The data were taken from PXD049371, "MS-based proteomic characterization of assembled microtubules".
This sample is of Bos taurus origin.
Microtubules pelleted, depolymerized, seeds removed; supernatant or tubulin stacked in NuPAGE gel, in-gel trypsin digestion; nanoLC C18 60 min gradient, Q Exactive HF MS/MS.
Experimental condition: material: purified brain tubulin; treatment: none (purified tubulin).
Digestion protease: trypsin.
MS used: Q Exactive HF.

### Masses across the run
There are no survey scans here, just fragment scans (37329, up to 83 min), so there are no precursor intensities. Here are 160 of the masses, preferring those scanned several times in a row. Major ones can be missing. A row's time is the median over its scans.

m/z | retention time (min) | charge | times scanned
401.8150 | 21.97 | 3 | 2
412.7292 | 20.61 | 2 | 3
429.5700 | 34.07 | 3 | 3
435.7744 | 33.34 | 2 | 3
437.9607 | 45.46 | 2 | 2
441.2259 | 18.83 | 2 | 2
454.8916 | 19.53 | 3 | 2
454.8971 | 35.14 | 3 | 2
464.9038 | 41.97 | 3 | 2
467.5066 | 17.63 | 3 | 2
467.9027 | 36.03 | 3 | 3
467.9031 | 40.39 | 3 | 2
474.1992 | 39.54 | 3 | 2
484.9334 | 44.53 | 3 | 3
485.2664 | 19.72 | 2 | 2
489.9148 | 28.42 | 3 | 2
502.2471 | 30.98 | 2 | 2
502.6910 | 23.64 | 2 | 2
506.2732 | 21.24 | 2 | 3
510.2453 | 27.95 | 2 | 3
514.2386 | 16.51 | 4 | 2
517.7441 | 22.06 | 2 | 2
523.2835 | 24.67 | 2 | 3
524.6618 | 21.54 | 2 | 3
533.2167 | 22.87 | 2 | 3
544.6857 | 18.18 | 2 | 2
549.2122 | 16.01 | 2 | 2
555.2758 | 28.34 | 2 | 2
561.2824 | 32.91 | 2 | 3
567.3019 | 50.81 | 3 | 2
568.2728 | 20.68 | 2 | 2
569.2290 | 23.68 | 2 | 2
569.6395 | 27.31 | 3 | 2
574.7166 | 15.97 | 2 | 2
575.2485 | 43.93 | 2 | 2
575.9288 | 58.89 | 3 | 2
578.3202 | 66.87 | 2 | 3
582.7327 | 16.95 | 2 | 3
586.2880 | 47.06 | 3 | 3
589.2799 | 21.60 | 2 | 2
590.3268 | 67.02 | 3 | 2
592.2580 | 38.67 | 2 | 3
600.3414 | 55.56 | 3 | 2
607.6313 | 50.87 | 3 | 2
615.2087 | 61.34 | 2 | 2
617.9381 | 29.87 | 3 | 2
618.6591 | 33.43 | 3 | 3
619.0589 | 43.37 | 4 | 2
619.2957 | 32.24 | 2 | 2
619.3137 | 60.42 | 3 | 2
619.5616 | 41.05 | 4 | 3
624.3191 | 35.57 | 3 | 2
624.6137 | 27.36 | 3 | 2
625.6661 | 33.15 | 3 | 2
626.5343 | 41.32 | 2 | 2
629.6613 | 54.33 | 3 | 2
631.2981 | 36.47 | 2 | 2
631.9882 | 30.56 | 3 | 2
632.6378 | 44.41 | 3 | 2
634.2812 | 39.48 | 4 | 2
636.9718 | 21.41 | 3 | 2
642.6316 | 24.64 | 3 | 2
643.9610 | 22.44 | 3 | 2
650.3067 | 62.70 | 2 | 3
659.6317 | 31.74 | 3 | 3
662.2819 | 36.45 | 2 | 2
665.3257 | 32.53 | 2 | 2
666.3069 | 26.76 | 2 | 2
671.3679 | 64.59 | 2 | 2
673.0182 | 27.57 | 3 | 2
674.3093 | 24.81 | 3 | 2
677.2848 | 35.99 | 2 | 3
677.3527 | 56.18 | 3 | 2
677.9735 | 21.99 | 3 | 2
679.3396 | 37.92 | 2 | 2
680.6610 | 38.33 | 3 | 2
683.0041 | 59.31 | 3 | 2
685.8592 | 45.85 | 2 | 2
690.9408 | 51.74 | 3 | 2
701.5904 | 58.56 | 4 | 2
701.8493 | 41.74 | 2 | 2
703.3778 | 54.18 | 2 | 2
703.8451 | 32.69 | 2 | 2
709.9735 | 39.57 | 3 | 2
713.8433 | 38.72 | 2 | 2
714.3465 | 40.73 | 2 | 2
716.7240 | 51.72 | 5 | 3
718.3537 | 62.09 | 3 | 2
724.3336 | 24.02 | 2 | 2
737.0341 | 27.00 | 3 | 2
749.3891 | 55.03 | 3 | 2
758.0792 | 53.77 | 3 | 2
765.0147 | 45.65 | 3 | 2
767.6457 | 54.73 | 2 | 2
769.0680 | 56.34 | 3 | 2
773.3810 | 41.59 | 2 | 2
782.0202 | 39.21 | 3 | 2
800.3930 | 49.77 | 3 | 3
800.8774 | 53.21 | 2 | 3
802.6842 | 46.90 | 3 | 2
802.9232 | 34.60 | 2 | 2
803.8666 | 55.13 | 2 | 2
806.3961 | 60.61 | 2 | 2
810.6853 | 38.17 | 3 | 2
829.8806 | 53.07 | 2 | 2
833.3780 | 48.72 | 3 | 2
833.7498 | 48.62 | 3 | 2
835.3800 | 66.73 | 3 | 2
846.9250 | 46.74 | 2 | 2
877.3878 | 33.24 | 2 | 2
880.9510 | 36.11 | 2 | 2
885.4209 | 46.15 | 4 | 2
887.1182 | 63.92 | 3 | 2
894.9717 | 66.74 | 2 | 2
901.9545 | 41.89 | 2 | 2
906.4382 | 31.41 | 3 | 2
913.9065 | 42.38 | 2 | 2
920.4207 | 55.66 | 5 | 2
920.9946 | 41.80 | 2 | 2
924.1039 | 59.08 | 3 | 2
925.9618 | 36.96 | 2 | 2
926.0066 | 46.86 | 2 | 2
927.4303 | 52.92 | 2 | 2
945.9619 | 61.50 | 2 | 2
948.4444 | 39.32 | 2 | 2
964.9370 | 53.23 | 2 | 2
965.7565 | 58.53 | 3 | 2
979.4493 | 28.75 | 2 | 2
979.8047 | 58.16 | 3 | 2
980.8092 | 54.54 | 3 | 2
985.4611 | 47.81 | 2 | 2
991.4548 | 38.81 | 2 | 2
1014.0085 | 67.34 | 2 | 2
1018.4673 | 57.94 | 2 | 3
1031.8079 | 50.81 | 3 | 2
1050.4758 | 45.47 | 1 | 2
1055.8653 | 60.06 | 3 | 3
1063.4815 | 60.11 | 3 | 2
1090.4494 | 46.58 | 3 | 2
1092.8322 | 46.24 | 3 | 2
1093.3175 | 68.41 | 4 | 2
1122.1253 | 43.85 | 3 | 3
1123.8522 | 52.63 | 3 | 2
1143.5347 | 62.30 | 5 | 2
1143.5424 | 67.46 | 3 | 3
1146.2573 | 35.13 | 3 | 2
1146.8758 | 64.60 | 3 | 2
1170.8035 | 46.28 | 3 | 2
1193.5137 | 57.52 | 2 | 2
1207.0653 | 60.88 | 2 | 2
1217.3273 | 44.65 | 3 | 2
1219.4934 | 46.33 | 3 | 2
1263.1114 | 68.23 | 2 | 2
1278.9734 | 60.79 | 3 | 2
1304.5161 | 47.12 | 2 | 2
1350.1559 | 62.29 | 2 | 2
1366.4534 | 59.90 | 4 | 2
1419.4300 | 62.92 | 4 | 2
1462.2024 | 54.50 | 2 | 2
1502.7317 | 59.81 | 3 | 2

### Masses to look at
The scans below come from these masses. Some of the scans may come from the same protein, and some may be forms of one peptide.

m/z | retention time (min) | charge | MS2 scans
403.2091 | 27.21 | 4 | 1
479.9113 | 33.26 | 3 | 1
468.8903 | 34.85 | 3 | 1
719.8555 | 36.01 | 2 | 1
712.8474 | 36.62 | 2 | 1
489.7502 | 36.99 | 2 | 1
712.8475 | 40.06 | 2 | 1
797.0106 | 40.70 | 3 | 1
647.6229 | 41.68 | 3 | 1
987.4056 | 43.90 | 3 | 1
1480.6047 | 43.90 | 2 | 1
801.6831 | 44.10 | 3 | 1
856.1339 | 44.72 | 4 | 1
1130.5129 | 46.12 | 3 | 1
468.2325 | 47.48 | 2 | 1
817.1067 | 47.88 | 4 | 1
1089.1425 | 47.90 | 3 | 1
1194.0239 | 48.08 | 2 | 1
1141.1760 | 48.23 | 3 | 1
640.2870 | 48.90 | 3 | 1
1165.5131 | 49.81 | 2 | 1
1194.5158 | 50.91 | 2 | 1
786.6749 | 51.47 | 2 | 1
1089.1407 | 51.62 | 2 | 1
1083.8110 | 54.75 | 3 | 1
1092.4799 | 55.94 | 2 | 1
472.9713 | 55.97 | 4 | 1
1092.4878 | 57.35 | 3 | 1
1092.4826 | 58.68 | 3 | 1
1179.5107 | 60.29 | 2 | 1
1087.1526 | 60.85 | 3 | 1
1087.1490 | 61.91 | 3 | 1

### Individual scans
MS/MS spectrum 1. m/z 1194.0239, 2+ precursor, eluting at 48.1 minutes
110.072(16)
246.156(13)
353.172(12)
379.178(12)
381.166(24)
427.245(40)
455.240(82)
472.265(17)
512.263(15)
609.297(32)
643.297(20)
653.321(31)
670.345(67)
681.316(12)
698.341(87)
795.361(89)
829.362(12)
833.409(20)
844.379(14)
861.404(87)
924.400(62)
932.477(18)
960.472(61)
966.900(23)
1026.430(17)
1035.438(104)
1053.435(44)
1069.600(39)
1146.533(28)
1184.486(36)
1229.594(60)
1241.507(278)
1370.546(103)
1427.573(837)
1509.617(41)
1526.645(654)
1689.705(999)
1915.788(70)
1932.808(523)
Match: none found

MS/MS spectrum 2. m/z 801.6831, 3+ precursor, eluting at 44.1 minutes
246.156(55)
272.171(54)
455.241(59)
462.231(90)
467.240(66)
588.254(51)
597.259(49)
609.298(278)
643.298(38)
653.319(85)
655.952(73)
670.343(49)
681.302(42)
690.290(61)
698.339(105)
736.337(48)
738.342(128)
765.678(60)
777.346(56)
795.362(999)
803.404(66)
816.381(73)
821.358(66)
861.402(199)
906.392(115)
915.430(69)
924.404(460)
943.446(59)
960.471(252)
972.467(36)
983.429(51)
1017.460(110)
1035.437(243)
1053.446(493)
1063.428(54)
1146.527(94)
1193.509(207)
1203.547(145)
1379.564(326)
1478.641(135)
Match: AFVH[+57.0215]WYVGEGM[+15.9949]EEGEFSEAR 55% / something unlisted 45%
Ion assignments: y(2) (246.156), y(4) (462.231), y(5) (609.298), y(6) (738.342), y(7) (795.362), y(8) (924.404), y(9) (1053.446), b(5) (698.339), b(6) (861.402), b(7) (960.471), b(9) (1146.527), b(10) (1203.547), y(7)-H2O (777.346), y(8)-H2O (906.392), y(9)-H2O (1035.437), y(11)-CH4SO (1193.509), y(13)-CH4SO (1379.564), y(14)-CH4SO (1478.641), a(5) (670.343), internal VH[+57.0215]WY (643.298)

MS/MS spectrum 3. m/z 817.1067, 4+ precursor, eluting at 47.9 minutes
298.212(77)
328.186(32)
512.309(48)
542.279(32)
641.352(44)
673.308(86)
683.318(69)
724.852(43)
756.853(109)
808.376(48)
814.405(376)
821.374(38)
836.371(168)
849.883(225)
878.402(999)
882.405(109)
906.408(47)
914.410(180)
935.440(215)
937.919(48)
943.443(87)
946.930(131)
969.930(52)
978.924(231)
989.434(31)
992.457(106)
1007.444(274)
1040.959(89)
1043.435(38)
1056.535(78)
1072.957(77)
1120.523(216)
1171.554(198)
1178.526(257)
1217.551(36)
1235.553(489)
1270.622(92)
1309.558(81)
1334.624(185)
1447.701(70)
Match: AFVHW[+31.9898]YVGEGMEEGEFSEAREDM[+15.9949]AALEK 35% / something unlisted 65%
Ion assignments: y(12)(2+) (683.318), y(13)(2+) (756.853), y(14)(2+) (821.374), y(15)(2+) (849.883), y(16)(2+) (914.410), y(17)(2+) (978.924), y(19)(2+) (1072.957), b(5) (673.308), b(6) (836.371), b(7) (935.440), b(8) (992.457), b(10) (1178.526), b(11) (1309.558), y(13)-CH4SO(2+) (724.852), y(16)-CH4SO(2+) (882.405), y(17)-CH4SO(2+) (946.930), y(17)-H2O(2+) (969.930), y(19)-CH4SO(2+) (1040.959), a(6) (808.376)

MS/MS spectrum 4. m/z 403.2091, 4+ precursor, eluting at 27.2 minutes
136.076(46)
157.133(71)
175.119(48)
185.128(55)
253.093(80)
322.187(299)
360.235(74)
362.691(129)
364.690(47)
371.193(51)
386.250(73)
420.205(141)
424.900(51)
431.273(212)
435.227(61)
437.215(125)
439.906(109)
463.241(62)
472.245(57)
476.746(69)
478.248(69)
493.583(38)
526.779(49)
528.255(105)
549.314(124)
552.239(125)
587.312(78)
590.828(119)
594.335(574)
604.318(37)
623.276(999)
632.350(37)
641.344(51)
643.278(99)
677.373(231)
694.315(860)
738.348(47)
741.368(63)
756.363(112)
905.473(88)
Match: LDHKFDLM[+15.9949]YAK[+57.0215]R 90%
Ion assignments: y(1) (175.119), y(2) (360.235), y(3) (431.273), y(4) (594.335), y(5) (741.368), y(5)(2+) (371.193), b(5) (641.344), b(6) (756.363), b(7)(2+) (435.227), y(5)-CH4SO (677.373), b(6)-H2O (738.348), internal DHKF (528.255), imm(Y) (136.076)

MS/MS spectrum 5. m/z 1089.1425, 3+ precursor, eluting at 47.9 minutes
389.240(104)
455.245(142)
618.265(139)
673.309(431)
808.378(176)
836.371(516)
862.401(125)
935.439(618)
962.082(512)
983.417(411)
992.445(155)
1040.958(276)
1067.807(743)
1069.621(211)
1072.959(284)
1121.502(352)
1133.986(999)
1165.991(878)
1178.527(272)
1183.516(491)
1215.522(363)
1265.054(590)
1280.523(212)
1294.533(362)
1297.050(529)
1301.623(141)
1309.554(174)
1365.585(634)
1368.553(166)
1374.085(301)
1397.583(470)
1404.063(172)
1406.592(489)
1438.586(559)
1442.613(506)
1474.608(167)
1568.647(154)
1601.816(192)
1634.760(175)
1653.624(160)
Match: AFVHW[+31.9898]YVGEGMEEGEFSEAREDM[+15.9949]AALEK 40% / something unlisted 60%
Ion assignments: y(3) (389.240), y(19)(2+) (1072.959), y(21)(2+) (1165.991), y(22)(2+) (1215.522), y(23)(2+) (1297.050), y(25)(2+) (1474.608), y(25)(3+) (983.417), b(4) (455.245), b(5) (673.309), b(6) (836.371), b(7) (935.439), b(8) (992.445), b(9) (1121.502), b(10) (1178.527), b(11) (1309.554), b(12) (1438.586), b(22)(2+) (1294.533), y(12)-CH4SO (1301.623), y(15)-CH4SO (1634.760), y(19)-CH4SO(2+) (1040.958), y(21)-CH4SO(2+) (1133.986), y(22)-CH4SO(2+) (1183.516), y(23)-CH4SO(2+) (1265.054), y(24)-NH3(2+) (1397.583), y(25)-CH4SO(2+) (1442.613), a(6) (808.378), precursor-CH4SO(3+) (1067.807), internal VHW[+31.9898]Y (618.265)

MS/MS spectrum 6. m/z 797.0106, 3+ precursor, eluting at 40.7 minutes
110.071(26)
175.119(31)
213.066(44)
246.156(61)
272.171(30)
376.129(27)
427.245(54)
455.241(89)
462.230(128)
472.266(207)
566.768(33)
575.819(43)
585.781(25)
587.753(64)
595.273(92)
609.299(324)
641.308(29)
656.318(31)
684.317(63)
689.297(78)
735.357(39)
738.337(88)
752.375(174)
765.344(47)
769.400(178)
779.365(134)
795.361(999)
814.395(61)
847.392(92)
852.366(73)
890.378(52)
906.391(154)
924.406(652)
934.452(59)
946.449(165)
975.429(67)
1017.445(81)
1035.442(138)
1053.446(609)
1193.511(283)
Match: [+43.0058]-AFVHWYVGEGM[+15.9949]EEGEFSEAR 25% / something unlisted 75%
Ion assignments: y(1) (175.119), y(2) (246.156), y(4) (462.230), y(5) (609.299), y(6) (738.337), y(7) (795.361), y(8) (924.406), y(9) (1053.446), b(5) (684.317), b(6) (847.392), b(7) (946.449), b(9)(2+) (566.768), b(10)(2+) (595.273), y(8)-H2O (906.391), y(9)-H2O (1035.442), y(11)-CH4SO (1193.511), imm(H) (110.071)

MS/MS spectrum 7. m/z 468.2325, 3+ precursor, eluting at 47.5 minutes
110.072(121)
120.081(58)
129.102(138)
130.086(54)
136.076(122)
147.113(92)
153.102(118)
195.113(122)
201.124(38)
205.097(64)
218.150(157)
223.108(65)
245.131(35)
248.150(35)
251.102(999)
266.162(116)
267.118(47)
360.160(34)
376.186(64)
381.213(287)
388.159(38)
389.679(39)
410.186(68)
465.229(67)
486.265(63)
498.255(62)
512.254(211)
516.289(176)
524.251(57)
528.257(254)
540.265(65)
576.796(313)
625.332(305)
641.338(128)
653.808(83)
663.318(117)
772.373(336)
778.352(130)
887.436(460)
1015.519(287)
Match: LDHKFDLMYAK + a sodium ion in place of a proton (+21.982 Da) (site open) 90%
Ion assignments: y(1) (147.113), y(2) (218.150), y(3) (381.213), y(4) (512.254), y(5) (625.332), y(7) (887.436), y(8) (1015.519), y(9)(2+) (576.796), b(2) (251.102), b(3) (388.159), b(5) (663.318), b(6) (778.352), b(6)(2+) (389.679), y(1)-H2O (129.102), y(1)-NH3 (130.086), y(2)-NH3 (201.124), a(2) (223.108), a(3) (360.160), internal LM (245.131), internal HK (266.162), internal FDL (376.186), internal HKFD (528.257), imm(H) (110.072), imm(F) (120.081), imm(Y) (136.076)

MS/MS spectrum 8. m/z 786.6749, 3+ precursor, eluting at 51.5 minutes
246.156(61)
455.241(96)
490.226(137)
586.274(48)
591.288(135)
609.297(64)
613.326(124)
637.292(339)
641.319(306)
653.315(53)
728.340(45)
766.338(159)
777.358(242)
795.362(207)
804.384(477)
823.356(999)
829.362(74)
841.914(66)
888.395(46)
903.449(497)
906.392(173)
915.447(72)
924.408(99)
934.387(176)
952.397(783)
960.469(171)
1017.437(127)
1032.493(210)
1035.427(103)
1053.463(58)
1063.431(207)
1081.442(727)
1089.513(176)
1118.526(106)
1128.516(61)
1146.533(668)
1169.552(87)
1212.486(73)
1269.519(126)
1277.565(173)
Match: AFVHWYVGEGMEEGEFS[+27.9949]EAR 85% / something unlisted 15%
Ion assignments: y(2) (246.156), y(4) (490.226), y(5) (637.292), y(6) (766.338), y(7) (823.356), y(8) (952.397), y(9) (1081.442), y(10) (1212.486), y(11) (1269.519), b(4) (455.241), b(5) (641.319), b(6) (804.384), b(7) (903.449), b(8) (960.469), b(9) (1089.513), b(10) (1146.533), b(11) (1277.565), y(8)-H2O (934.387), y(9)-H2O (1063.431), b(10)-H2O (1128.516), a(5) (613.326), internal VHWY (586.274)

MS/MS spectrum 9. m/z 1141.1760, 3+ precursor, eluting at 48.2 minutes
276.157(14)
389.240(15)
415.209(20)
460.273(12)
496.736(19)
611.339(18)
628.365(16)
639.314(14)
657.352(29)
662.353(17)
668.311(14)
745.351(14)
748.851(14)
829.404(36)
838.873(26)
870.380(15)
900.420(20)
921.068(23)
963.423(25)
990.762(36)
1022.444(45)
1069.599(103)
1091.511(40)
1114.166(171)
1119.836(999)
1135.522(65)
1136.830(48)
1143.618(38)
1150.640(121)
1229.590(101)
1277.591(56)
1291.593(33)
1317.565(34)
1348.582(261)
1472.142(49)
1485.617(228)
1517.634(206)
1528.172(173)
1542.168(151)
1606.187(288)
Match: RAFVHW[+31.9898]YVGEGM[+15.9949]EEGEFSEAREDMAALEK 40% / something unlisted 60%
Ion assignments: y(2) (276.157), y(3) (389.240), y(4) (460.273), y(6) (662.353), y(13)(2+) (748.851), b(5) (611.339), b(6) (829.404), b(6)(2+) (415.209), b(7)(2+) (496.736), b(10) (1277.591), b(10)(2+) (639.314), b(14)(2+) (870.380), b(16)(2+) (963.423), precursor-CH4SO(3+) (1119.836)

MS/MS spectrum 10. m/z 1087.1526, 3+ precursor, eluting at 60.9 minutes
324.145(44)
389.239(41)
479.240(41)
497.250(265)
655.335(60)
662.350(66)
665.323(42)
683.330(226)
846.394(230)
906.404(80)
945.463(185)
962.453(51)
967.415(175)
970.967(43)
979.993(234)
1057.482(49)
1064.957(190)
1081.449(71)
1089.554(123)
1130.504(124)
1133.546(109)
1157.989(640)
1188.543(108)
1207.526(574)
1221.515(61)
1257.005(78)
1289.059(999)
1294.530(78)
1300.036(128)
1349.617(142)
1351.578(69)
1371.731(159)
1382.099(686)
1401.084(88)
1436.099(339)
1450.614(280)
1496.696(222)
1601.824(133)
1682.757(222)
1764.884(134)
Match: [+42.0106]-AFVHWYVGEGMEEGEFSEAREDMAALEK 85% / something unlisted 15%
Ion assignments: y(3) (389.239), y(6) (662.350), y(10) (1133.546), y(12) (1349.617), y(13) (1496.696), y(15) (1682.757), y(16)(2+) (906.404), y(19)(2+) (1064.957), y(21)(2+) (1157.989), y(22)(2+) (1207.526), y(23)(2+) (1289.059), y(24)(2+) (1382.099), y(25)(2+) (1450.614), y(25)(3+) (967.415), b(4) (497.250), b(5) (683.330), b(6) (846.394), b(7) (945.463), b(10) (1188.543), b(25)(2+) (1436.099), b(4)-H2O (479.240), b(5)-H2O (665.323), a(5) (655.335), internal HW (324.145)

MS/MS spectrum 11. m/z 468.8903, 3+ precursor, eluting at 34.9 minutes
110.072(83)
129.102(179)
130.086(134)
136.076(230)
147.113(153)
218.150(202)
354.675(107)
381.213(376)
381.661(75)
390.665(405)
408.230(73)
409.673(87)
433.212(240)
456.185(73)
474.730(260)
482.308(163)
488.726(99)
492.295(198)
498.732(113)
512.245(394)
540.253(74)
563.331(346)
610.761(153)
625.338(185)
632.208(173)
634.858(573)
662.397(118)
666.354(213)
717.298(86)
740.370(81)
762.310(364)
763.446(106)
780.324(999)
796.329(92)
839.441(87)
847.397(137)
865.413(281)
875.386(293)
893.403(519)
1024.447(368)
Against scan 7, the neutral mass is about 1.97 Da heavier. Shared peaks include that scan's y(1), y(2), y(3) and y(5). Moved by the same mass, divided by the ion's charge: that scan's b(6) to 780.324, b(6)(2+) to 390.665.
Match: LDHKFDLMYAK plus an aluminium ion in place of three protons (+23.958 Da), site not determined 90%
Ion assignments: y(1) (147.113), y(2) (218.150), y(3) (381.213), y(5) (625.338), y(6) (740.370), b(6) (780.324), b(6)(2+) (390.665), b(7) (893.403), b(8) (1024.447), y(1)-H2O (129.102), y(1)-NH3 (130.086), b(6)-H2O (762.310), b(6)-H2O(2+) (381.661), a(7) (865.413), imm(H) (110.072), imm(Y) (136.076)

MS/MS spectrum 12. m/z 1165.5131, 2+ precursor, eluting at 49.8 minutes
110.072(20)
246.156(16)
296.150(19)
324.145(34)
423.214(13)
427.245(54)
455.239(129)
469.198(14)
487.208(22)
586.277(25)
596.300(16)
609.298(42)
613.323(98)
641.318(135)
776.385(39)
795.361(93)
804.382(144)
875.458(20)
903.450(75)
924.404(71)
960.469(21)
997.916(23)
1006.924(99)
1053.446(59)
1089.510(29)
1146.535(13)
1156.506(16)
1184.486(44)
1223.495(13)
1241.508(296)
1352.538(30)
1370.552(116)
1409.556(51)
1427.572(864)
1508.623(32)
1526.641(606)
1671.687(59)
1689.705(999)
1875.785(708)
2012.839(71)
Relative to scan 8, this peptide measures about 27.99 Da lighter. Shared peaks include scan 8's b(4), b(5), b(6), b(7), b(8), b(9), b(10) and y(2). Moved by the same mass: that scan's y(5) to 609.298, y(7) to 795.361, y(8) to 924.404, y(9) to 1053.446, y(10) to 1184.486.
Match: AFVHWYVGEGMEEGEFSEAR 99%
Ion assignments: y(2) (246.156), y(5) (609.298), y(7) (795.361), y(8) (924.404), y(9) (1053.446), y(10) (1184.486), y(11) (1241.508), y(12) (1370.552), y(13) (1427.572), y(14) (1526.641), y(15) (1689.705), y(16) (1875.785), y(17) (2012.839), y(17)(2+) (1006.924), b(4) (455.239), b(5) (641.318), b(6) (804.382), b(7) (903.450), b(8) (960.469), b(9) (1089.510), b(10) (1146.535), y(11)-H2O (1223.495), y(12)-H2O (1352.538), y(13)-H2O (1409.556), y(14)-H2O (1508.623), y(15)-H2O (1671.687), y(17)-H2O(2+) (997.916), a(4) (427.245), a(5) (613.323), a(6) (776.385), a(7) (875.458), precursor-H2O(2+) (1156.506), internal HW-CO (296.150), internal HW (324.145), internal VHW (423.214), internal HWY (487.208), internal VHWY (586.277), imm(H) (110.072)

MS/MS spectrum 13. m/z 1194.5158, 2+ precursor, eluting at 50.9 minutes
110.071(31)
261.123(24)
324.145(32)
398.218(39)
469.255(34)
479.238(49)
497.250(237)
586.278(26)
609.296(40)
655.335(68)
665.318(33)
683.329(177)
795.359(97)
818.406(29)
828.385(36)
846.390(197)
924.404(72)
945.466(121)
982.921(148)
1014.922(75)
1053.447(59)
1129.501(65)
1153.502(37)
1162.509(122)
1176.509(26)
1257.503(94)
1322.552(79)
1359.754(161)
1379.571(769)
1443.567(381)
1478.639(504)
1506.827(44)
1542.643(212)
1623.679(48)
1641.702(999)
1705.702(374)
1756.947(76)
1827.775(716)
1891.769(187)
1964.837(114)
Relative to scan 12, this peptide measures about 58.01 Da heavier. Shared peaks include that scan's y(5), y(7), y(8) and y(9).
Match: [+42.0106]-AFVHWYVGEGM[+15.9949]EEGEFSEAR 70% / something unlisted 30%
Ion assignments: y(5) (609.296), y(7) (795.359), y(8) (924.404), y(9) (1053.447), y(11) (1257.503), y(13) (1443.567), y(14) (1542.643), y(15) (1705.702), y(16) (1891.769), y(17)(2+) (1014.922), b(2) (261.123), b(4) (497.250), b(5) (683.329), b(6) (846.390), b(7) (945.466), y(12)-CH4SO (1322.552), y(13)-CH4SO (1379.571), y(14)-CH4SO (1478.639), y(15)-CH4SO (1641.702), y(16)-CH4SO (1827.775), y(17)-CH4SO (1964.837), y(17)-CH4SO(2+) (982.921), b(4)-H2O (479.238), b(5)-H2O (665.318), b(6)-H2O (828.385), a(4) (469.255), a(5) (655.335), precursor-CH4SO(2+) (1162.509), internal VHWY (586.278), imm(H) (110.071)

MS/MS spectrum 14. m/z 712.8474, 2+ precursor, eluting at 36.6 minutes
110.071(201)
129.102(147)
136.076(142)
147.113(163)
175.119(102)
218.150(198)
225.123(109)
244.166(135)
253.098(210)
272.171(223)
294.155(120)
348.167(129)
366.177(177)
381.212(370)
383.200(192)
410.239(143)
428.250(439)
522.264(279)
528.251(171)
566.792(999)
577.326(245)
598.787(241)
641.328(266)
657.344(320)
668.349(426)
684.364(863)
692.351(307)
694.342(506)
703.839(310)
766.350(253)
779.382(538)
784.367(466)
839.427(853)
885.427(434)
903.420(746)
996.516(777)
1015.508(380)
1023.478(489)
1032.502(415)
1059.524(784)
Compared with scan 11, the neutral mass is about 20.03 Da heavier. Recurring here: that scan's y(1), y(2) and y(3).
Match: LDHK[+27.9949]FDLM[+15.9949]YAK 90%
Ion assignments: y(1) (147.113), y(2) (218.150), y(3) (381.212), y(4) (528.251), y(5) (641.328), y(7) (903.420), y(8) (1059.524), y(9)(2+) (598.787), b(3) (366.177), b(4) (522.264), b(6) (784.367), y(1)-H2O (129.102), y(7)-CH4SO (839.427), y(7)-H2O (885.427), y(9)-CH4SO(2+) (566.792), b(3)-H2O (348.167), b(6)-H2O (766.350), precursor-H2O(2+) (703.839), imm(H) (110.071), imm(Y) (136.076)

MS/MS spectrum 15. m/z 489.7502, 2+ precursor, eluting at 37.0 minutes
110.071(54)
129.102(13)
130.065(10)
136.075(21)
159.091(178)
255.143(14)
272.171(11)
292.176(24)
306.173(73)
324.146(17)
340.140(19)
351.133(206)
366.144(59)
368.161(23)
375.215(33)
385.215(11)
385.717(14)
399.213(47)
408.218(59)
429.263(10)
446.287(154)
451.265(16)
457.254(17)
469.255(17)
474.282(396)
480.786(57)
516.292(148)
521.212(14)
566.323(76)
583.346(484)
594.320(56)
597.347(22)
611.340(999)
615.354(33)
Match: RAFVHWY 85% / something unlisted 15%
Ion assignments: y(2) (368.161), b(3) (375.215), b(4) (474.282), b(5) (611.340), b(5)(2+) (306.173), b(6)(2+) (399.213), b(4)-NH3 (457.254), b(5)-NH3 (594.320), a(4) (446.287), a(5) (583.346), internal HW (324.146), imm(H) (110.071), imm(Y) (136.075), imm(W) (159.091)

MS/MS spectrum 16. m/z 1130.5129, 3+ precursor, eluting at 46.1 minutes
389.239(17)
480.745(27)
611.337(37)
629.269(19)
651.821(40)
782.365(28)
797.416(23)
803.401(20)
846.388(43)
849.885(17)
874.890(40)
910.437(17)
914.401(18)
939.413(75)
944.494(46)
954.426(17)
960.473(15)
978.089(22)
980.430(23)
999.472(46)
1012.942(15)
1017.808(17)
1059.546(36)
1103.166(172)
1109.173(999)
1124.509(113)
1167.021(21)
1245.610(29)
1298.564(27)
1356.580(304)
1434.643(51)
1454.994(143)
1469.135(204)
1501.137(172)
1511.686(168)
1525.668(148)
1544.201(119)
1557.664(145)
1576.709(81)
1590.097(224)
Match: RAFVHWYVGEGMEEGEFSEAREDM[+15.9949]AALEK 99%
Ion assignments: y(3) (389.239), y(15)(2+) (849.885), y(16)(2+) (914.401), b(5) (611.337), b(6) (797.416), b(7) (960.473), b(7)(2+) (480.745), b(8) (1059.546), b(10) (1245.610), b(11)(2+) (651.821), b(14)(2+) (846.388), b(15)(2+) (874.890), b(16)(2+) (939.413), b(17)(2+) (1012.942), b(23)(2+) (1356.580), b(26)(2+) (1501.137), b(27)(2+) (1557.664), precursor-CH4SO(3+) (1109.173), precursor-H2O(3+) (1124.509)

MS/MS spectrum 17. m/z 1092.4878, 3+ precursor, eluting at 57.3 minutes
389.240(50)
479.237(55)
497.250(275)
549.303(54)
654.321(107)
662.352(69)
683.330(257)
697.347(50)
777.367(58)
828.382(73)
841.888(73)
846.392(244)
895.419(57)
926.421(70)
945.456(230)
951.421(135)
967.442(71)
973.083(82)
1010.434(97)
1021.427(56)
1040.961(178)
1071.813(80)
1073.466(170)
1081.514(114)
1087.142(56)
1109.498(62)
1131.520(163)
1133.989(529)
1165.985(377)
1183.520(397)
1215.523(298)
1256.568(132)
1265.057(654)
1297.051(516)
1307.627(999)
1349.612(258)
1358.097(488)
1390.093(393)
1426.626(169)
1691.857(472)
Match: [+42.0106]-AFVHWYVGEGM[+15.9949]EEGEFSEAREDMAALEK 30% / something unlisted 70%
Ion assignments: y(3) (389.240), y(6) (662.352), y(7) (777.367), y(12) (1349.612), y(15)(2+) (841.888), y(21)(2+) (1165.985), y(22)(2+) (1215.523), y(23)(2+) (1297.051), y(24)(2+) (1390.093), b(4) (497.250), b(5) (683.330), b(6) (846.392), b(7) (945.456), b(9) (1131.520), y(21)-CH4SO(2+) (1133.989), y(22)-CH4SO(2+) (1183.520), y(23)-CH4SO(2+) (1265.057), y(24)-CH4SO(2+) (1358.097), b(4)-H2O (479.237), b(6)-H2O (828.382)

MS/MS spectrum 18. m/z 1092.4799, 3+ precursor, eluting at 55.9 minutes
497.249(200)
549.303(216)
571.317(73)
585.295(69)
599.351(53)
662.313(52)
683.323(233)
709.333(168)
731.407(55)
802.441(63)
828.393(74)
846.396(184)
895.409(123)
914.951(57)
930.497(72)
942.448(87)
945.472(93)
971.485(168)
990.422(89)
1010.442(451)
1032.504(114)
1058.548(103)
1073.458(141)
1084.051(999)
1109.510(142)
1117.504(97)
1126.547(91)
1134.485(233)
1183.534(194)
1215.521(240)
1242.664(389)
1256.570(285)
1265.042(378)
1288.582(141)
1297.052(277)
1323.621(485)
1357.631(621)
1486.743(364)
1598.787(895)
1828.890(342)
Match: [+42.0106]-AFVHWYVGEGMEEGEFSEAREDM[+15.9949]AALEK 15% / [+42.0106]-AFVHWYVGEGM[+15.9949]EEGEFSEAREDMAALEK 10% / something unlisted 75%
Localization is not certain.
Ion assignments, taking the likeliest candidate: y(22)(2+) (1215.521), y(23)(2+) (1297.052), b(4) (497.249), b(5) (683.323), b(6) (846.396), b(7) (945.472), b(6)-H2O (828.393), b(17)-H2O(2+) (990.422)

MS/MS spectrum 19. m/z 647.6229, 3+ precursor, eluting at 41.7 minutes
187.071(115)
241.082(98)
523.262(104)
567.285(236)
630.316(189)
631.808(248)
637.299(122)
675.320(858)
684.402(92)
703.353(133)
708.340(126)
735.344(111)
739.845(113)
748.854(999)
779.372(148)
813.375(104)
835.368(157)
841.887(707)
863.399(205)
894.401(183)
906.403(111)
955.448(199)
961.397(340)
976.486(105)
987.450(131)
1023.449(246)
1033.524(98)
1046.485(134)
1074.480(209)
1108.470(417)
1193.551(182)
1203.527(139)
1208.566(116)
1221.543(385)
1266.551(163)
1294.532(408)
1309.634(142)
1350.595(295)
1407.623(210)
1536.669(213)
Match: EEGEFSEAREDMAALEK 90%
Ion assignments: y(10)(2+) (567.285), y(11)(2+) (631.808), y(12)(2+) (675.320), y(13)(2+) (748.854), y(14)(2+) (813.375), y(15)(2+) (841.887), y(16)(2+) (906.403), y(13)-H2O(2+) (739.845), b(2)-H2O (241.082)

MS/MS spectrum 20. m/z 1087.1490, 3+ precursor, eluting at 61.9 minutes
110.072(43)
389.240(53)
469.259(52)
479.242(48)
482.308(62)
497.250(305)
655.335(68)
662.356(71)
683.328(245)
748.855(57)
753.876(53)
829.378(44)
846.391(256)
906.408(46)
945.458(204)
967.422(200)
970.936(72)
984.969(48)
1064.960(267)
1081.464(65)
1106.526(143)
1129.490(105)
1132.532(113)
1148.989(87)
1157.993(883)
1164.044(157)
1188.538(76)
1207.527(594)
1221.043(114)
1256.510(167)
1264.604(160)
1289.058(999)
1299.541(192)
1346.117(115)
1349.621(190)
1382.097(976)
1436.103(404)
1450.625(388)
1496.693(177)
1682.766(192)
The same precursor as scan 10. Recurring here: scan 10's y(15), y(19)(2+), y(21)(2+), y(22)(2+), y(23)(2+), y(24)(2+), y(25)(2+) and y(25)(3+).
Match: [+42.0106]-AFVHWYVGEGMEEGEFSEAREDMAALEK 75% / something unlisted 25%
Ion assignments: y(3) (389.240), y(6) (662.356), y(13) (1496.693), y(13)(2+) (748.855), y(15) (1682.766), y(17)(2+) (970.936), y(19)(2+) (1064.960), y(20)(2+) (1129.490), y(21)(2+) (1157.993), y(22)(2+) (1207.527), y(23)(2+) (1289.058), y(24)(2+) (1382.097), y(25)(2+) (1450.625), y(25)(3+) (967.422), b(4) (497.250), b(5) (683.328), b(6) (846.391), b(7) (945.458), b(10) (1188.538), b(22)(2+) (1299.541), b(25)(2+) (1436.103), y(21)-H2O(2+) (1148.989), b(4)-H2O (479.242), a(4) (469.259), a(5) (655.335), precursor-NH3(3+) (1081.464), imm(H) (110.072)

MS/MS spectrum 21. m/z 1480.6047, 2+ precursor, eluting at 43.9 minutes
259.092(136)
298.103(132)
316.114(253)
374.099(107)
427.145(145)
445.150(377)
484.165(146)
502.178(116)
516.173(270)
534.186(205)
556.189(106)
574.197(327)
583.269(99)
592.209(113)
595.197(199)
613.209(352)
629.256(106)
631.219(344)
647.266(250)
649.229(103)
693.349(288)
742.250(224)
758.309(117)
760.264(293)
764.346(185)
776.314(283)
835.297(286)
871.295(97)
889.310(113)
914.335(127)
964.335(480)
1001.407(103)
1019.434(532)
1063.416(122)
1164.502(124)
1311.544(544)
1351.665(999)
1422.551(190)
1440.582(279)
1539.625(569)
Match: EDM[+15.9949]AALEKDYEEVGVDSVEGEGEEEGE 90%
Ion assignments: y(5) (592.209), y(6) (649.229), y(8) (835.297), y(9) (964.335), y(10) (1063.416), b(5) (534.186), b(6) (647.266), b(7) (776.314), b(9) (1019.434), b(11) (1311.544), b(12) (1440.582), y(3)-H2O (316.114), y(4)-H2O (445.150), y(5)-H2O (574.197), y(6)-H2O (631.219), y(7)-H2O (760.264), b(3)-H2O (374.099), b(5)-H2O (516.173), b(6)-CH4SO (583.269), b(6)-H2O (629.256), b(7)-H2O (758.309), b(10)-H2O (1164.502), b(12)-H2O (1422.551), internal EE (259.092)

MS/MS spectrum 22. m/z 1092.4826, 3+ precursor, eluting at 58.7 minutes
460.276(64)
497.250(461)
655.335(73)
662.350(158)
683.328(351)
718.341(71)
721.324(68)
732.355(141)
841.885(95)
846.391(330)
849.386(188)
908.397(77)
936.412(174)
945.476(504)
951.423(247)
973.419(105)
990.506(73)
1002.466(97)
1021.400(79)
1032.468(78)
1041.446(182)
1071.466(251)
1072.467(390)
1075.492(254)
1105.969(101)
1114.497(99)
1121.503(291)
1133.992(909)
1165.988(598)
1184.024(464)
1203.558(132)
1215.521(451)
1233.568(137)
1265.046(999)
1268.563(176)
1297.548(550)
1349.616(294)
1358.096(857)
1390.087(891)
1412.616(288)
Match: [+42.0106]-AFVHWYVGEGM[+15.9949]EEGEFSEAREDMAALEK 30% / something unlisted 70%
Ion assignments: y(4) (460.276), y(6) (662.350), y(15)(2+) (841.885), y(21)(2+) (1165.988), y(22)(2+) (1215.521), y(24)(2+) (1390.087), b(4) (497.250), b(5) (683.328), b(6) (846.391), y(21)-CH4SO(2+) (1133.992), y(24)-CH4SO(2+) (1358.096), a(5) (655.335)

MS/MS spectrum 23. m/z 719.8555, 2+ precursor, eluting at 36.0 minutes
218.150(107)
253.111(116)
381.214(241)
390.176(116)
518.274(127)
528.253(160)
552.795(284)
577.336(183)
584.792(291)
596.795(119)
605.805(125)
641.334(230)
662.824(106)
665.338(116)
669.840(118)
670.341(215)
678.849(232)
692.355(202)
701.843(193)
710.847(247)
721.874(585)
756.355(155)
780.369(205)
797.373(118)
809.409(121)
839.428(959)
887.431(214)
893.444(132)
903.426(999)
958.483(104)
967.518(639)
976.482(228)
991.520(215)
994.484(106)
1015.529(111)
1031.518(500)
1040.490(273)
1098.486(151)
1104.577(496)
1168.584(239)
Against scan 14, the neutral mass is about 14.02 Da heavier. The peaks in common include scan 14's y(2), y(3), y(4), y(5) and y(7).
Match: [+42.0106]-LDHKFDLM[+15.9949]YAK 60% / something unlisted 40%
Ion assignments: y(2) (218.150), y(3) (381.214), y(4) (528.253), y(5) (641.334), y(6) (756.355), y(7) (903.426), y(8) (1031.518), y(9) (1168.584), y(9)(2+) (584.792), y(5)-CH4SO (577.336), y(7)-CH4SO (839.428), y(8)-CH4SO (967.518), y(9)-CH4SO (1104.577), y(9)-CH4SO(2+) (552.795), b(3)-H2O (390.176), b(4)-H2O (518.274), b(5)-H2O (665.338), b(6)-H2O (780.369), b(7)-H2O (893.444), b(8)-H2O (1040.490), precursor-H2O(2+) (710.847)

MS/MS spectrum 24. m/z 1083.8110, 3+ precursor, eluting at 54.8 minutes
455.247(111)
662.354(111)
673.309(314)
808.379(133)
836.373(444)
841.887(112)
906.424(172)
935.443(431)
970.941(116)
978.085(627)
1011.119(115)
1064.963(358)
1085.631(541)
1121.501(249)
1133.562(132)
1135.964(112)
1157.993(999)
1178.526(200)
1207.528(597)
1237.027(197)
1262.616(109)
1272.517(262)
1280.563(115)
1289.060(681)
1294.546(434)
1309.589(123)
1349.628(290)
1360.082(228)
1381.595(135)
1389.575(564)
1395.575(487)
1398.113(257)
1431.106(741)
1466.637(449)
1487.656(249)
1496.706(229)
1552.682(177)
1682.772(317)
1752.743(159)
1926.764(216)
Against scan 10, this peptide measures about 10.02 Da lighter. The peaks in common include scan 10's y(10), y(12), y(13), y(15), y(19)(2+), y(21)(2+), y(22)(2+) and y(23)(2+). Moved by the same mass, divided by the ion's charge: scan 10's b(5) to 673.309, b(6) to 836.373, b(7) to 935.443, b(10) to 1178.526, b(25)(2+) to 1431.106.
Match: AFVHW[+31.9898]YVGEGMEEGEFSEAREDMAALEK 90%
Ion assignments: y(6) (662.354), y(8) (906.424), y(10) (1133.562), y(11) (1262.616), y(12) (1349.628), y(13) (1496.706), y(15) (1682.772), y(15)(2+) (841.887), y(17)(2+) (970.941), y(19)(2+) (1064.963), y(21)(2+) (1157.993), y(22)(2+) (1207.528), y(23)(2+) (1289.060), y(25)(2+) (1466.637), y(25)(3+) (978.085), b(5) (673.309), b(6) (836.373), b(7) (935.443), b(9) (1121.501), b(10) (1178.526), b(21)(2+) (1237.027), b(22)(2+) (1294.546), b(24)(2+) (1395.575), b(25)(2+) (1431.106), b(26)(2+) (1487.656), y(24)-NH3(2+) (1389.575), a(6) (808.379)

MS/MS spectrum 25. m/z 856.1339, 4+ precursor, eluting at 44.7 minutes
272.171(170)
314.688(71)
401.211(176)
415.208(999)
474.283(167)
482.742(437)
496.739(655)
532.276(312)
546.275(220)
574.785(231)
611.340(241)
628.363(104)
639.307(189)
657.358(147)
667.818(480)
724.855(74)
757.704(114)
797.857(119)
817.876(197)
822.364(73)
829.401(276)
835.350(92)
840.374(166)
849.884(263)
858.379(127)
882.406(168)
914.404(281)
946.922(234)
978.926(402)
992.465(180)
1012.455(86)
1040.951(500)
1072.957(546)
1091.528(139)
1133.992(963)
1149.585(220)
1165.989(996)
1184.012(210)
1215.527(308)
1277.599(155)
Match: RAFVHW[+31.9898]YVGEGMEEGEFSEAREDM[+15.9949]AALEK 40% / something unlisted 60%
Ion assignments: y(15)(2+) (849.884), y(16)(2+) (914.404), y(17)(2+) (978.926), y(19)(2+) (1072.957), y(21)(2+) (1165.989), y(22)(2+) (1215.527), b(4) (474.283), b(5) (611.340), b(6) (829.401), b(6)(2+) (415.208), b(7) (992.465), b(7)(2+) (496.739), b(8)(2+) (546.275), b(9)(2+) (574.785), b(10) (1277.599), b(10)(2+) (639.307), b(11)(2+) (667.818), b(13)(2+) (797.857), y(16)-CH4SO(2+) (882.406), y(17)-CH4SO(2+) (946.922), y(21)-CH4SO(2+) (1133.992)

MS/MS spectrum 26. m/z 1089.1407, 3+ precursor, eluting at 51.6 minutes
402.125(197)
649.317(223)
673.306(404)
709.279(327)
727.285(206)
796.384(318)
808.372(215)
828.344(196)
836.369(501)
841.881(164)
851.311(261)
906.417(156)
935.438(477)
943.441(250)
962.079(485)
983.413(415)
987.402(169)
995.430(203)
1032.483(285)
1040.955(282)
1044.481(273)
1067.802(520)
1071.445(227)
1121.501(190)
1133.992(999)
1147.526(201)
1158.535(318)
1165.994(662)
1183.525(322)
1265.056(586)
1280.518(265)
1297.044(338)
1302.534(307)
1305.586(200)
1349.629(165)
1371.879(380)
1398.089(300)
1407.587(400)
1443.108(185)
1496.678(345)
Match: AFVHW[+31.9898]YVGEGM[+15.9949]EEGEFSEAREDMAALEK 35% / something unlisted 65%
Ion assignments: y(8) (906.417), y(12) (1349.629), y(13) (1496.678), y(15)(2+) (841.881), y(21)(2+) (1165.994), y(23)(2+) (1297.044), y(25)(3+) (983.413), b(5) (673.306), b(6) (836.369), b(7) (935.438), b(9) (1121.501), b(22)(2+) (1302.534), y(21)-CH4SO(2+) (1133.992), y(23)-CH4SO(2+) (1265.056), a(6) (808.372), precursor-CH4SO(3+) (1067.802)

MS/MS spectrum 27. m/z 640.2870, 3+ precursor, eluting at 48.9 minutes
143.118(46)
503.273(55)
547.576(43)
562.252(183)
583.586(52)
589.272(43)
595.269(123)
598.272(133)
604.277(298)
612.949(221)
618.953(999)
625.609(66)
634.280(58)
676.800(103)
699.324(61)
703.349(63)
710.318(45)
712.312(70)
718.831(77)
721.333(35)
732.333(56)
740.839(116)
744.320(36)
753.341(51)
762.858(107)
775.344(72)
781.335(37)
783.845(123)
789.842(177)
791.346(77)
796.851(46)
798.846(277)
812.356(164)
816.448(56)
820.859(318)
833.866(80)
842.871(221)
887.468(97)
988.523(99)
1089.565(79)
Match: no confident match

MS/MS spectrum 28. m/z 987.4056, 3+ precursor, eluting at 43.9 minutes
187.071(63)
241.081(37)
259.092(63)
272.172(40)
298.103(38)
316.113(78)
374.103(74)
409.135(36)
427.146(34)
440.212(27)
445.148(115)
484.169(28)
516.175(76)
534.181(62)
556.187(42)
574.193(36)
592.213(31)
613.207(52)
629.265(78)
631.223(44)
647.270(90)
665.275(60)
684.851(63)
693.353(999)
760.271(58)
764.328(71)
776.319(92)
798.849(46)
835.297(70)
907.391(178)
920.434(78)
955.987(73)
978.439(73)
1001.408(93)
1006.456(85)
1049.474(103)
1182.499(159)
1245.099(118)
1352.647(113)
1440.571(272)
The same neutral mass as scan 21, at another charge and at about the same time. The peaks in common include that scan's b(5), b(6), b(7), b(12), y(5) and y(8).
Match: EDM[+15.9949]AALEKDYEEVGVDSVEGEGEEEGE 90%
Ion assignments: y(5) (592.213), y(8) (835.297), b(5) (534.181), b(6) (647.270), b(7) (776.319), b(10) (1182.499), b(12) (1440.571), b(14)(2+) (798.849), y(2)-H2O (187.071), y(3)-H2O (316.113), y(4)-H2O (445.148), y(5)-H2O (574.193), y(6)-H2O (631.223), y(7)-H2O (760.271), b(3)-H2O (374.103), b(5)-H2O (516.175), b(6)-H2O (629.265), b(9)-H2O (1001.408)

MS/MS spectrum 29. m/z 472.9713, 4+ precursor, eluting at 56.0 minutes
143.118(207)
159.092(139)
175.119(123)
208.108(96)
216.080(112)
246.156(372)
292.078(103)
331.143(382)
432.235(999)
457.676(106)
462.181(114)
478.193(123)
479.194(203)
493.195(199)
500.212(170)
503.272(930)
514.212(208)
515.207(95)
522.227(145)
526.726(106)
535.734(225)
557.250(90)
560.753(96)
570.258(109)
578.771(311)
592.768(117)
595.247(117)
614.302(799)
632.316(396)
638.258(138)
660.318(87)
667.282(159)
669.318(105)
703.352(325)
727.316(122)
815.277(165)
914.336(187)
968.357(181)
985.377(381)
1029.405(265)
Match: AVC[+57.0215]MLSNTTAIAEAWAR plus an aluminium ion in place of three protons (+23.958 Da), site not determined 40% / something unlisted 60%
Ion assignments: y(1) (175.119), y(2) (246.156), y(3) (432.235), y(4) (503.272), y(6) (727.316), b(3) (331.143), b(4) (462.181), y(3)-NH3(2+) (208.108), y(5)-H2O (638.258), a(2) (143.118), imm(W) (159.092)

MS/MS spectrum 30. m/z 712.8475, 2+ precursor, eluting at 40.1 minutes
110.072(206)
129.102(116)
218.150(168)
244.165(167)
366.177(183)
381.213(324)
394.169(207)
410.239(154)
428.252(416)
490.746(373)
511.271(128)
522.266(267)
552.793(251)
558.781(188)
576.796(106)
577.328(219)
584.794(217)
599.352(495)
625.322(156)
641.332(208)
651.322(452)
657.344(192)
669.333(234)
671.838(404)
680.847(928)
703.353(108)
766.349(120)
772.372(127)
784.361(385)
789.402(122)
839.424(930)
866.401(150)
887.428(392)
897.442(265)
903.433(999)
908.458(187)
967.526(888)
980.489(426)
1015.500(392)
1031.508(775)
Same precursor as scan 14, but 3 min later. A modification may sit on another residue here, which would move the fragments between the two sites. Shared peaks include scan 14's b(4), b(6), y(2), y(3), y(5) and y(7).
Match: [+27.9949]-LDHKFDLM[+15.9949]YAK 85% / something unlisted 15%
Ion assignments: y(2) (218.150), y(3) (381.213), y(5) (641.332), y(7) (903.433), y(9)(2+) (584.794), b(3) (394.169), b(4) (522.266), b(5) (669.333), b(6) (784.361), b(7) (897.442), y(1)-H2O (129.102), y(7)-CH4SO (839.424), y(8)-CH4SO (967.526), y(9)-CH4SO(2+) (552.793), b(5)-H2O (651.322), b(6)-H2O (766.349), a(3) (366.177), precursor-CH4SO(2+) (680.847), imm(H) (110.072)

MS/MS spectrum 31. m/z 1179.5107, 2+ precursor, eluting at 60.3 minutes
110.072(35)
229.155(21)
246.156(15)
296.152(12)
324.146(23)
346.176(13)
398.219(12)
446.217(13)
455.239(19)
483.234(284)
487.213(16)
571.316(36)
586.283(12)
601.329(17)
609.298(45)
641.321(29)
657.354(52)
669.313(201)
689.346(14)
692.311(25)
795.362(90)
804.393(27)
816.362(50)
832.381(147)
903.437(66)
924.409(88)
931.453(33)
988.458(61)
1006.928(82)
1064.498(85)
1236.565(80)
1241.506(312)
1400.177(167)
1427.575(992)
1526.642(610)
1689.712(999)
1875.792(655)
Relative to scan 12, this peptide measures about 28.00 Da heavier. The peaks in common include that scan's y(7), y(8), y(11), y(13), y(14), y(15), y(16) and y(17)(2+). Shifted by that mass: scan 12's b(4) to 483.234, b(5) to 669.313, b(6) to 832.381, b(7) to 931.453, b(8) to 988.458.
Match: [+27.9949]-AFVHWYVGEGMEEGEFSEAR 80% / something unlisted 20%
Ion assignments: y(2) (246.156), y(5) (609.298), y(7) (795.362), y(8) (924.409), y(11) (1241.506), y(13) (1427.575), y(14) (1526.642), y(15) (1689.712), y(16) (1875.792), y(17)(2+) (1006.928), b(3) (346.176), b(4) (483.234), b(5) (669.313), b(6) (832.381), b(7) (931.453), b(8) (988.458), a(4) (455.239), a(5) (641.321), internal HW-CO (296.152), internal HW (324.146), imm(H) (110.072)

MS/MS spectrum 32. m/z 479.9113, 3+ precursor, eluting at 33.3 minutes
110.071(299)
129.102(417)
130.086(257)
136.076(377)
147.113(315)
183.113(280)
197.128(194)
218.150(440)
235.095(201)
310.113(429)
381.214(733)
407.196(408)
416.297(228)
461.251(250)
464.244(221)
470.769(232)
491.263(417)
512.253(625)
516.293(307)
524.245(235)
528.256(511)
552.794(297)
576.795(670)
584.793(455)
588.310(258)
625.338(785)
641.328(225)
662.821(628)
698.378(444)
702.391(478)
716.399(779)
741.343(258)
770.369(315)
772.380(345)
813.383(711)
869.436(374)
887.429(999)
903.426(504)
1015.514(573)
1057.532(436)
Match: LD[+57.0215]HKFDLMYAK 50% / LDH[+57.0215]KFDLMYAK 15% / LDHK[+57.0215]FDLMYAK 10% / something unlisted 25%
Localization is not certain.
Ion assignments, taking the likeliest candidate: y(1) (147.113), y(2) (218.150), y(3) (381.214), y(4) (512.253), y(5) (625.338), y(7) (887.429), y(8) (1015.514), y(9)(2+) (576.795), y(10)(2+) (662.821), b(6) (813.383), b(6)(2+) (407.196), y(1)-H2O (129.102), y(1)-NH3 (130.086), internal D[+57.0215]H (310.113), internal HKFD (528.256), imm(H) (110.071), imm(Y) (136.076)

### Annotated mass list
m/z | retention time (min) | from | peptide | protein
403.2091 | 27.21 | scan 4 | LDHKFDLM[+15.9949]YAK[+57.0215]R | Tubulin alpha-1B chain (P81947) (or a close relative)
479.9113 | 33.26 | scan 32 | LD[+57.0215]HKFDLMYAK (only a guess) | Tubulin alpha-1B chain (P81947) (or a close relative), if the peptide is right
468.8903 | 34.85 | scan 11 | LDHKFDLMYAK with an aluminium ion in place of three protons (+23.958 Da) (unlocalised) | Tubulin alpha-1B chain (P81947) (or a close relative)
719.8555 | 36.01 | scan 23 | [+42.0106]-LDHKFDLM[+15.9949]YAK (uncertain) | Tubulin alpha-1B chain (P81947) (or a close relative), if the peptide is right
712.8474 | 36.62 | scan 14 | LDHK[+27.9949]FDLM[+15.9949]YAK | Tubulin alpha-1B chain (P81947) (or a close relative)
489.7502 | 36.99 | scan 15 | RAFVHWY | Tubulin alpha-1B chain (P81947) (or a close relative)
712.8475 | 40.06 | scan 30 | [+27.9949]-LDHKFDLM[+15.9949]YAK | Tubulin alpha-1B chain (P81947) (or a close relative)
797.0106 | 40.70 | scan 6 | [+43.0058]-AFVHWYVGEGM[+15.9949]EEGEFSEAR (only a guess) | Tubulin alpha-1B chain (P81947) (or a close relative), if the peptide is right
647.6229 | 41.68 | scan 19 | EEGEFSEAREDMAALEK | Tubulin alpha-1B chain (P81947) (or a close relative)
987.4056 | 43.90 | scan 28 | EDM[+15.9949]AALEKDYEEVGVDSVEGEGEEEGE | Tubulin alpha-1B chain (P81947)
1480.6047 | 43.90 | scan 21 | EDM[+15.9949]AALEKDYEEVGVDSVEGEGEEEGE | Tubulin alpha-1B chain (P81947)
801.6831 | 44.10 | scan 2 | AFVH[+57.0215]WYVGEGM[+15.9949]EEGEFSEAR (uncertain) | Tubulin alpha-1B chain (P81947) (or a close relative), if the peptide is right
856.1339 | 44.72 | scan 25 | RAFVHW[+31.9898]YVGEGMEEGEFSEAREDM[+15.9949]AALEK (only a guess) | Tubulin alpha-1B chain (P81947) (or a close relative), if the peptide is right
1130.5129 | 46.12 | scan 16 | RAFVHWYVGEGMEEGEFSEAREDM[+15.9949]AALEK | Tubulin alpha-1B chain (P81947) (or a close relative)
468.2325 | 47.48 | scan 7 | LDHKFDLMYAK plus a sodium ion in place of a proton (+21.982 Da), site not determined | Tubulin alpha-1B chain (P81947) (or a close relative)
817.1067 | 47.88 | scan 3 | AFVHW[+31.9898]YVGEGMEEGEFSEAREDM[+15.9949]AALEK (only a guess) | Tubulin alpha-1B chain (P81947) (or a close relative), if the peptide is right
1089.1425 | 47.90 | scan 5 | AFVHW[+31.9898]YVGEGMEEGEFSEAREDM[+15.9949]AALEK (only a guess) | Tubulin alpha-1B chain (P81947) (or a close relative), if the peptide is right
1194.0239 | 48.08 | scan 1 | unknown | -
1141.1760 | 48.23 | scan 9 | RAFVHW[+31.9898]YVGEGM[+15.9949]EEGEFSEAREDMAALEK (only a guess) | Tubulin alpha-1B chain (P81947) (or a close relative), if the peptide is right
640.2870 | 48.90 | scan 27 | unknown | -
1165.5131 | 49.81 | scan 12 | AFVHWYVGEGMEEGEFSEAR | Tubulin alpha-1B chain (P81947) (or a close relative)
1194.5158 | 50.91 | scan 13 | [+42.0106]-AFVHWYVGEGM[+15.9949]EEGEFSEAR (uncertain) | Tubulin alpha-1B chain (P81947) (or a close relative), if the peptide is right
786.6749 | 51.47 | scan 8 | AFVHWYVGEGMEEGEFS[+27.9949]EAR | Tubulin alpha-1B chain (P81947) (or a close relative)
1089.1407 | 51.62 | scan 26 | AFVHW[+31.9898]YVGEGM[+15.9949]EEGEFSEAREDMAALEK (only a guess) | Tubulin alpha-1B chain (P81947) (or a close relative), if the peptide is right
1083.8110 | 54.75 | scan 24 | AFVHW[+31.9898]YVGEGMEEGEFSEAREDMAALEK | Tubulin alpha-1B chain (P81947) (or a close relative)
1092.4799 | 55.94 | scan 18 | [+42.0106]-AFVHWYVGEGMEEGEFSEAREDM[+15.9949]AALEK (only a guess) | Tubulin alpha-1B chain (P81947) (or a close relative), if the peptide is right
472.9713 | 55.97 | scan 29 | AVC[+57.0215]MLSNTTAIAEAWAR + an aluminium ion in place of three protons (+23.958 Da) (site open) (only a guess) | Tubulin alpha-1B chain (P81947) (or a close relative), if the peptide is right
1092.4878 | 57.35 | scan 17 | [+42.0106]-AFVHWYVGEGM[+15.9949]EEGEFSEAREDMAALEK (only a guess) | Tubulin alpha-1B chain (P81947) (or a close relative), if the peptide is right
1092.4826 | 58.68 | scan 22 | [+42.0106]-AFVHWYVGEGM[+15.9949]EEGEFSEAREDMAALEK (only a guess) | Tubulin alpha-1B chain (P81947) (or a close relative), if the peptide is right
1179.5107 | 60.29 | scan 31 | [+27.9949]-AFVHWYVGEGMEEGEFSEAR (uncertain) | Tubulin alpha-1B chain (P81947) (or a close relative), if the peptide is right
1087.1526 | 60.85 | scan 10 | [+42.0106]-AFVHWYVGEGMEEGEFSEAREDMAALEK | Tubulin alpha-1B chain (P81947) (or a close relative)
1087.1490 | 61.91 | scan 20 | [+42.0106]-AFVHWYVGEGMEEGEFSEAREDMAALEK (uncertain) | Tubulin alpha-1B chain (P81947) (or a close relative), if the peptide is right

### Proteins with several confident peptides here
- Scans 4, 7, 8, 10, 11, 12, 14, 15, 16, 19, 21, 24, 28 and 30: 8 peptides of Tubulin alpha-1B chain (P81947). These scans cover residues 391-449 of its 451 residues. 7 of the peptides could also come from a close relative. Scans 2, 3, 5, 6, 9, 13, 17, 18, 20, 22, 23, 25, 26, 29, 31 and 32 may belong here too.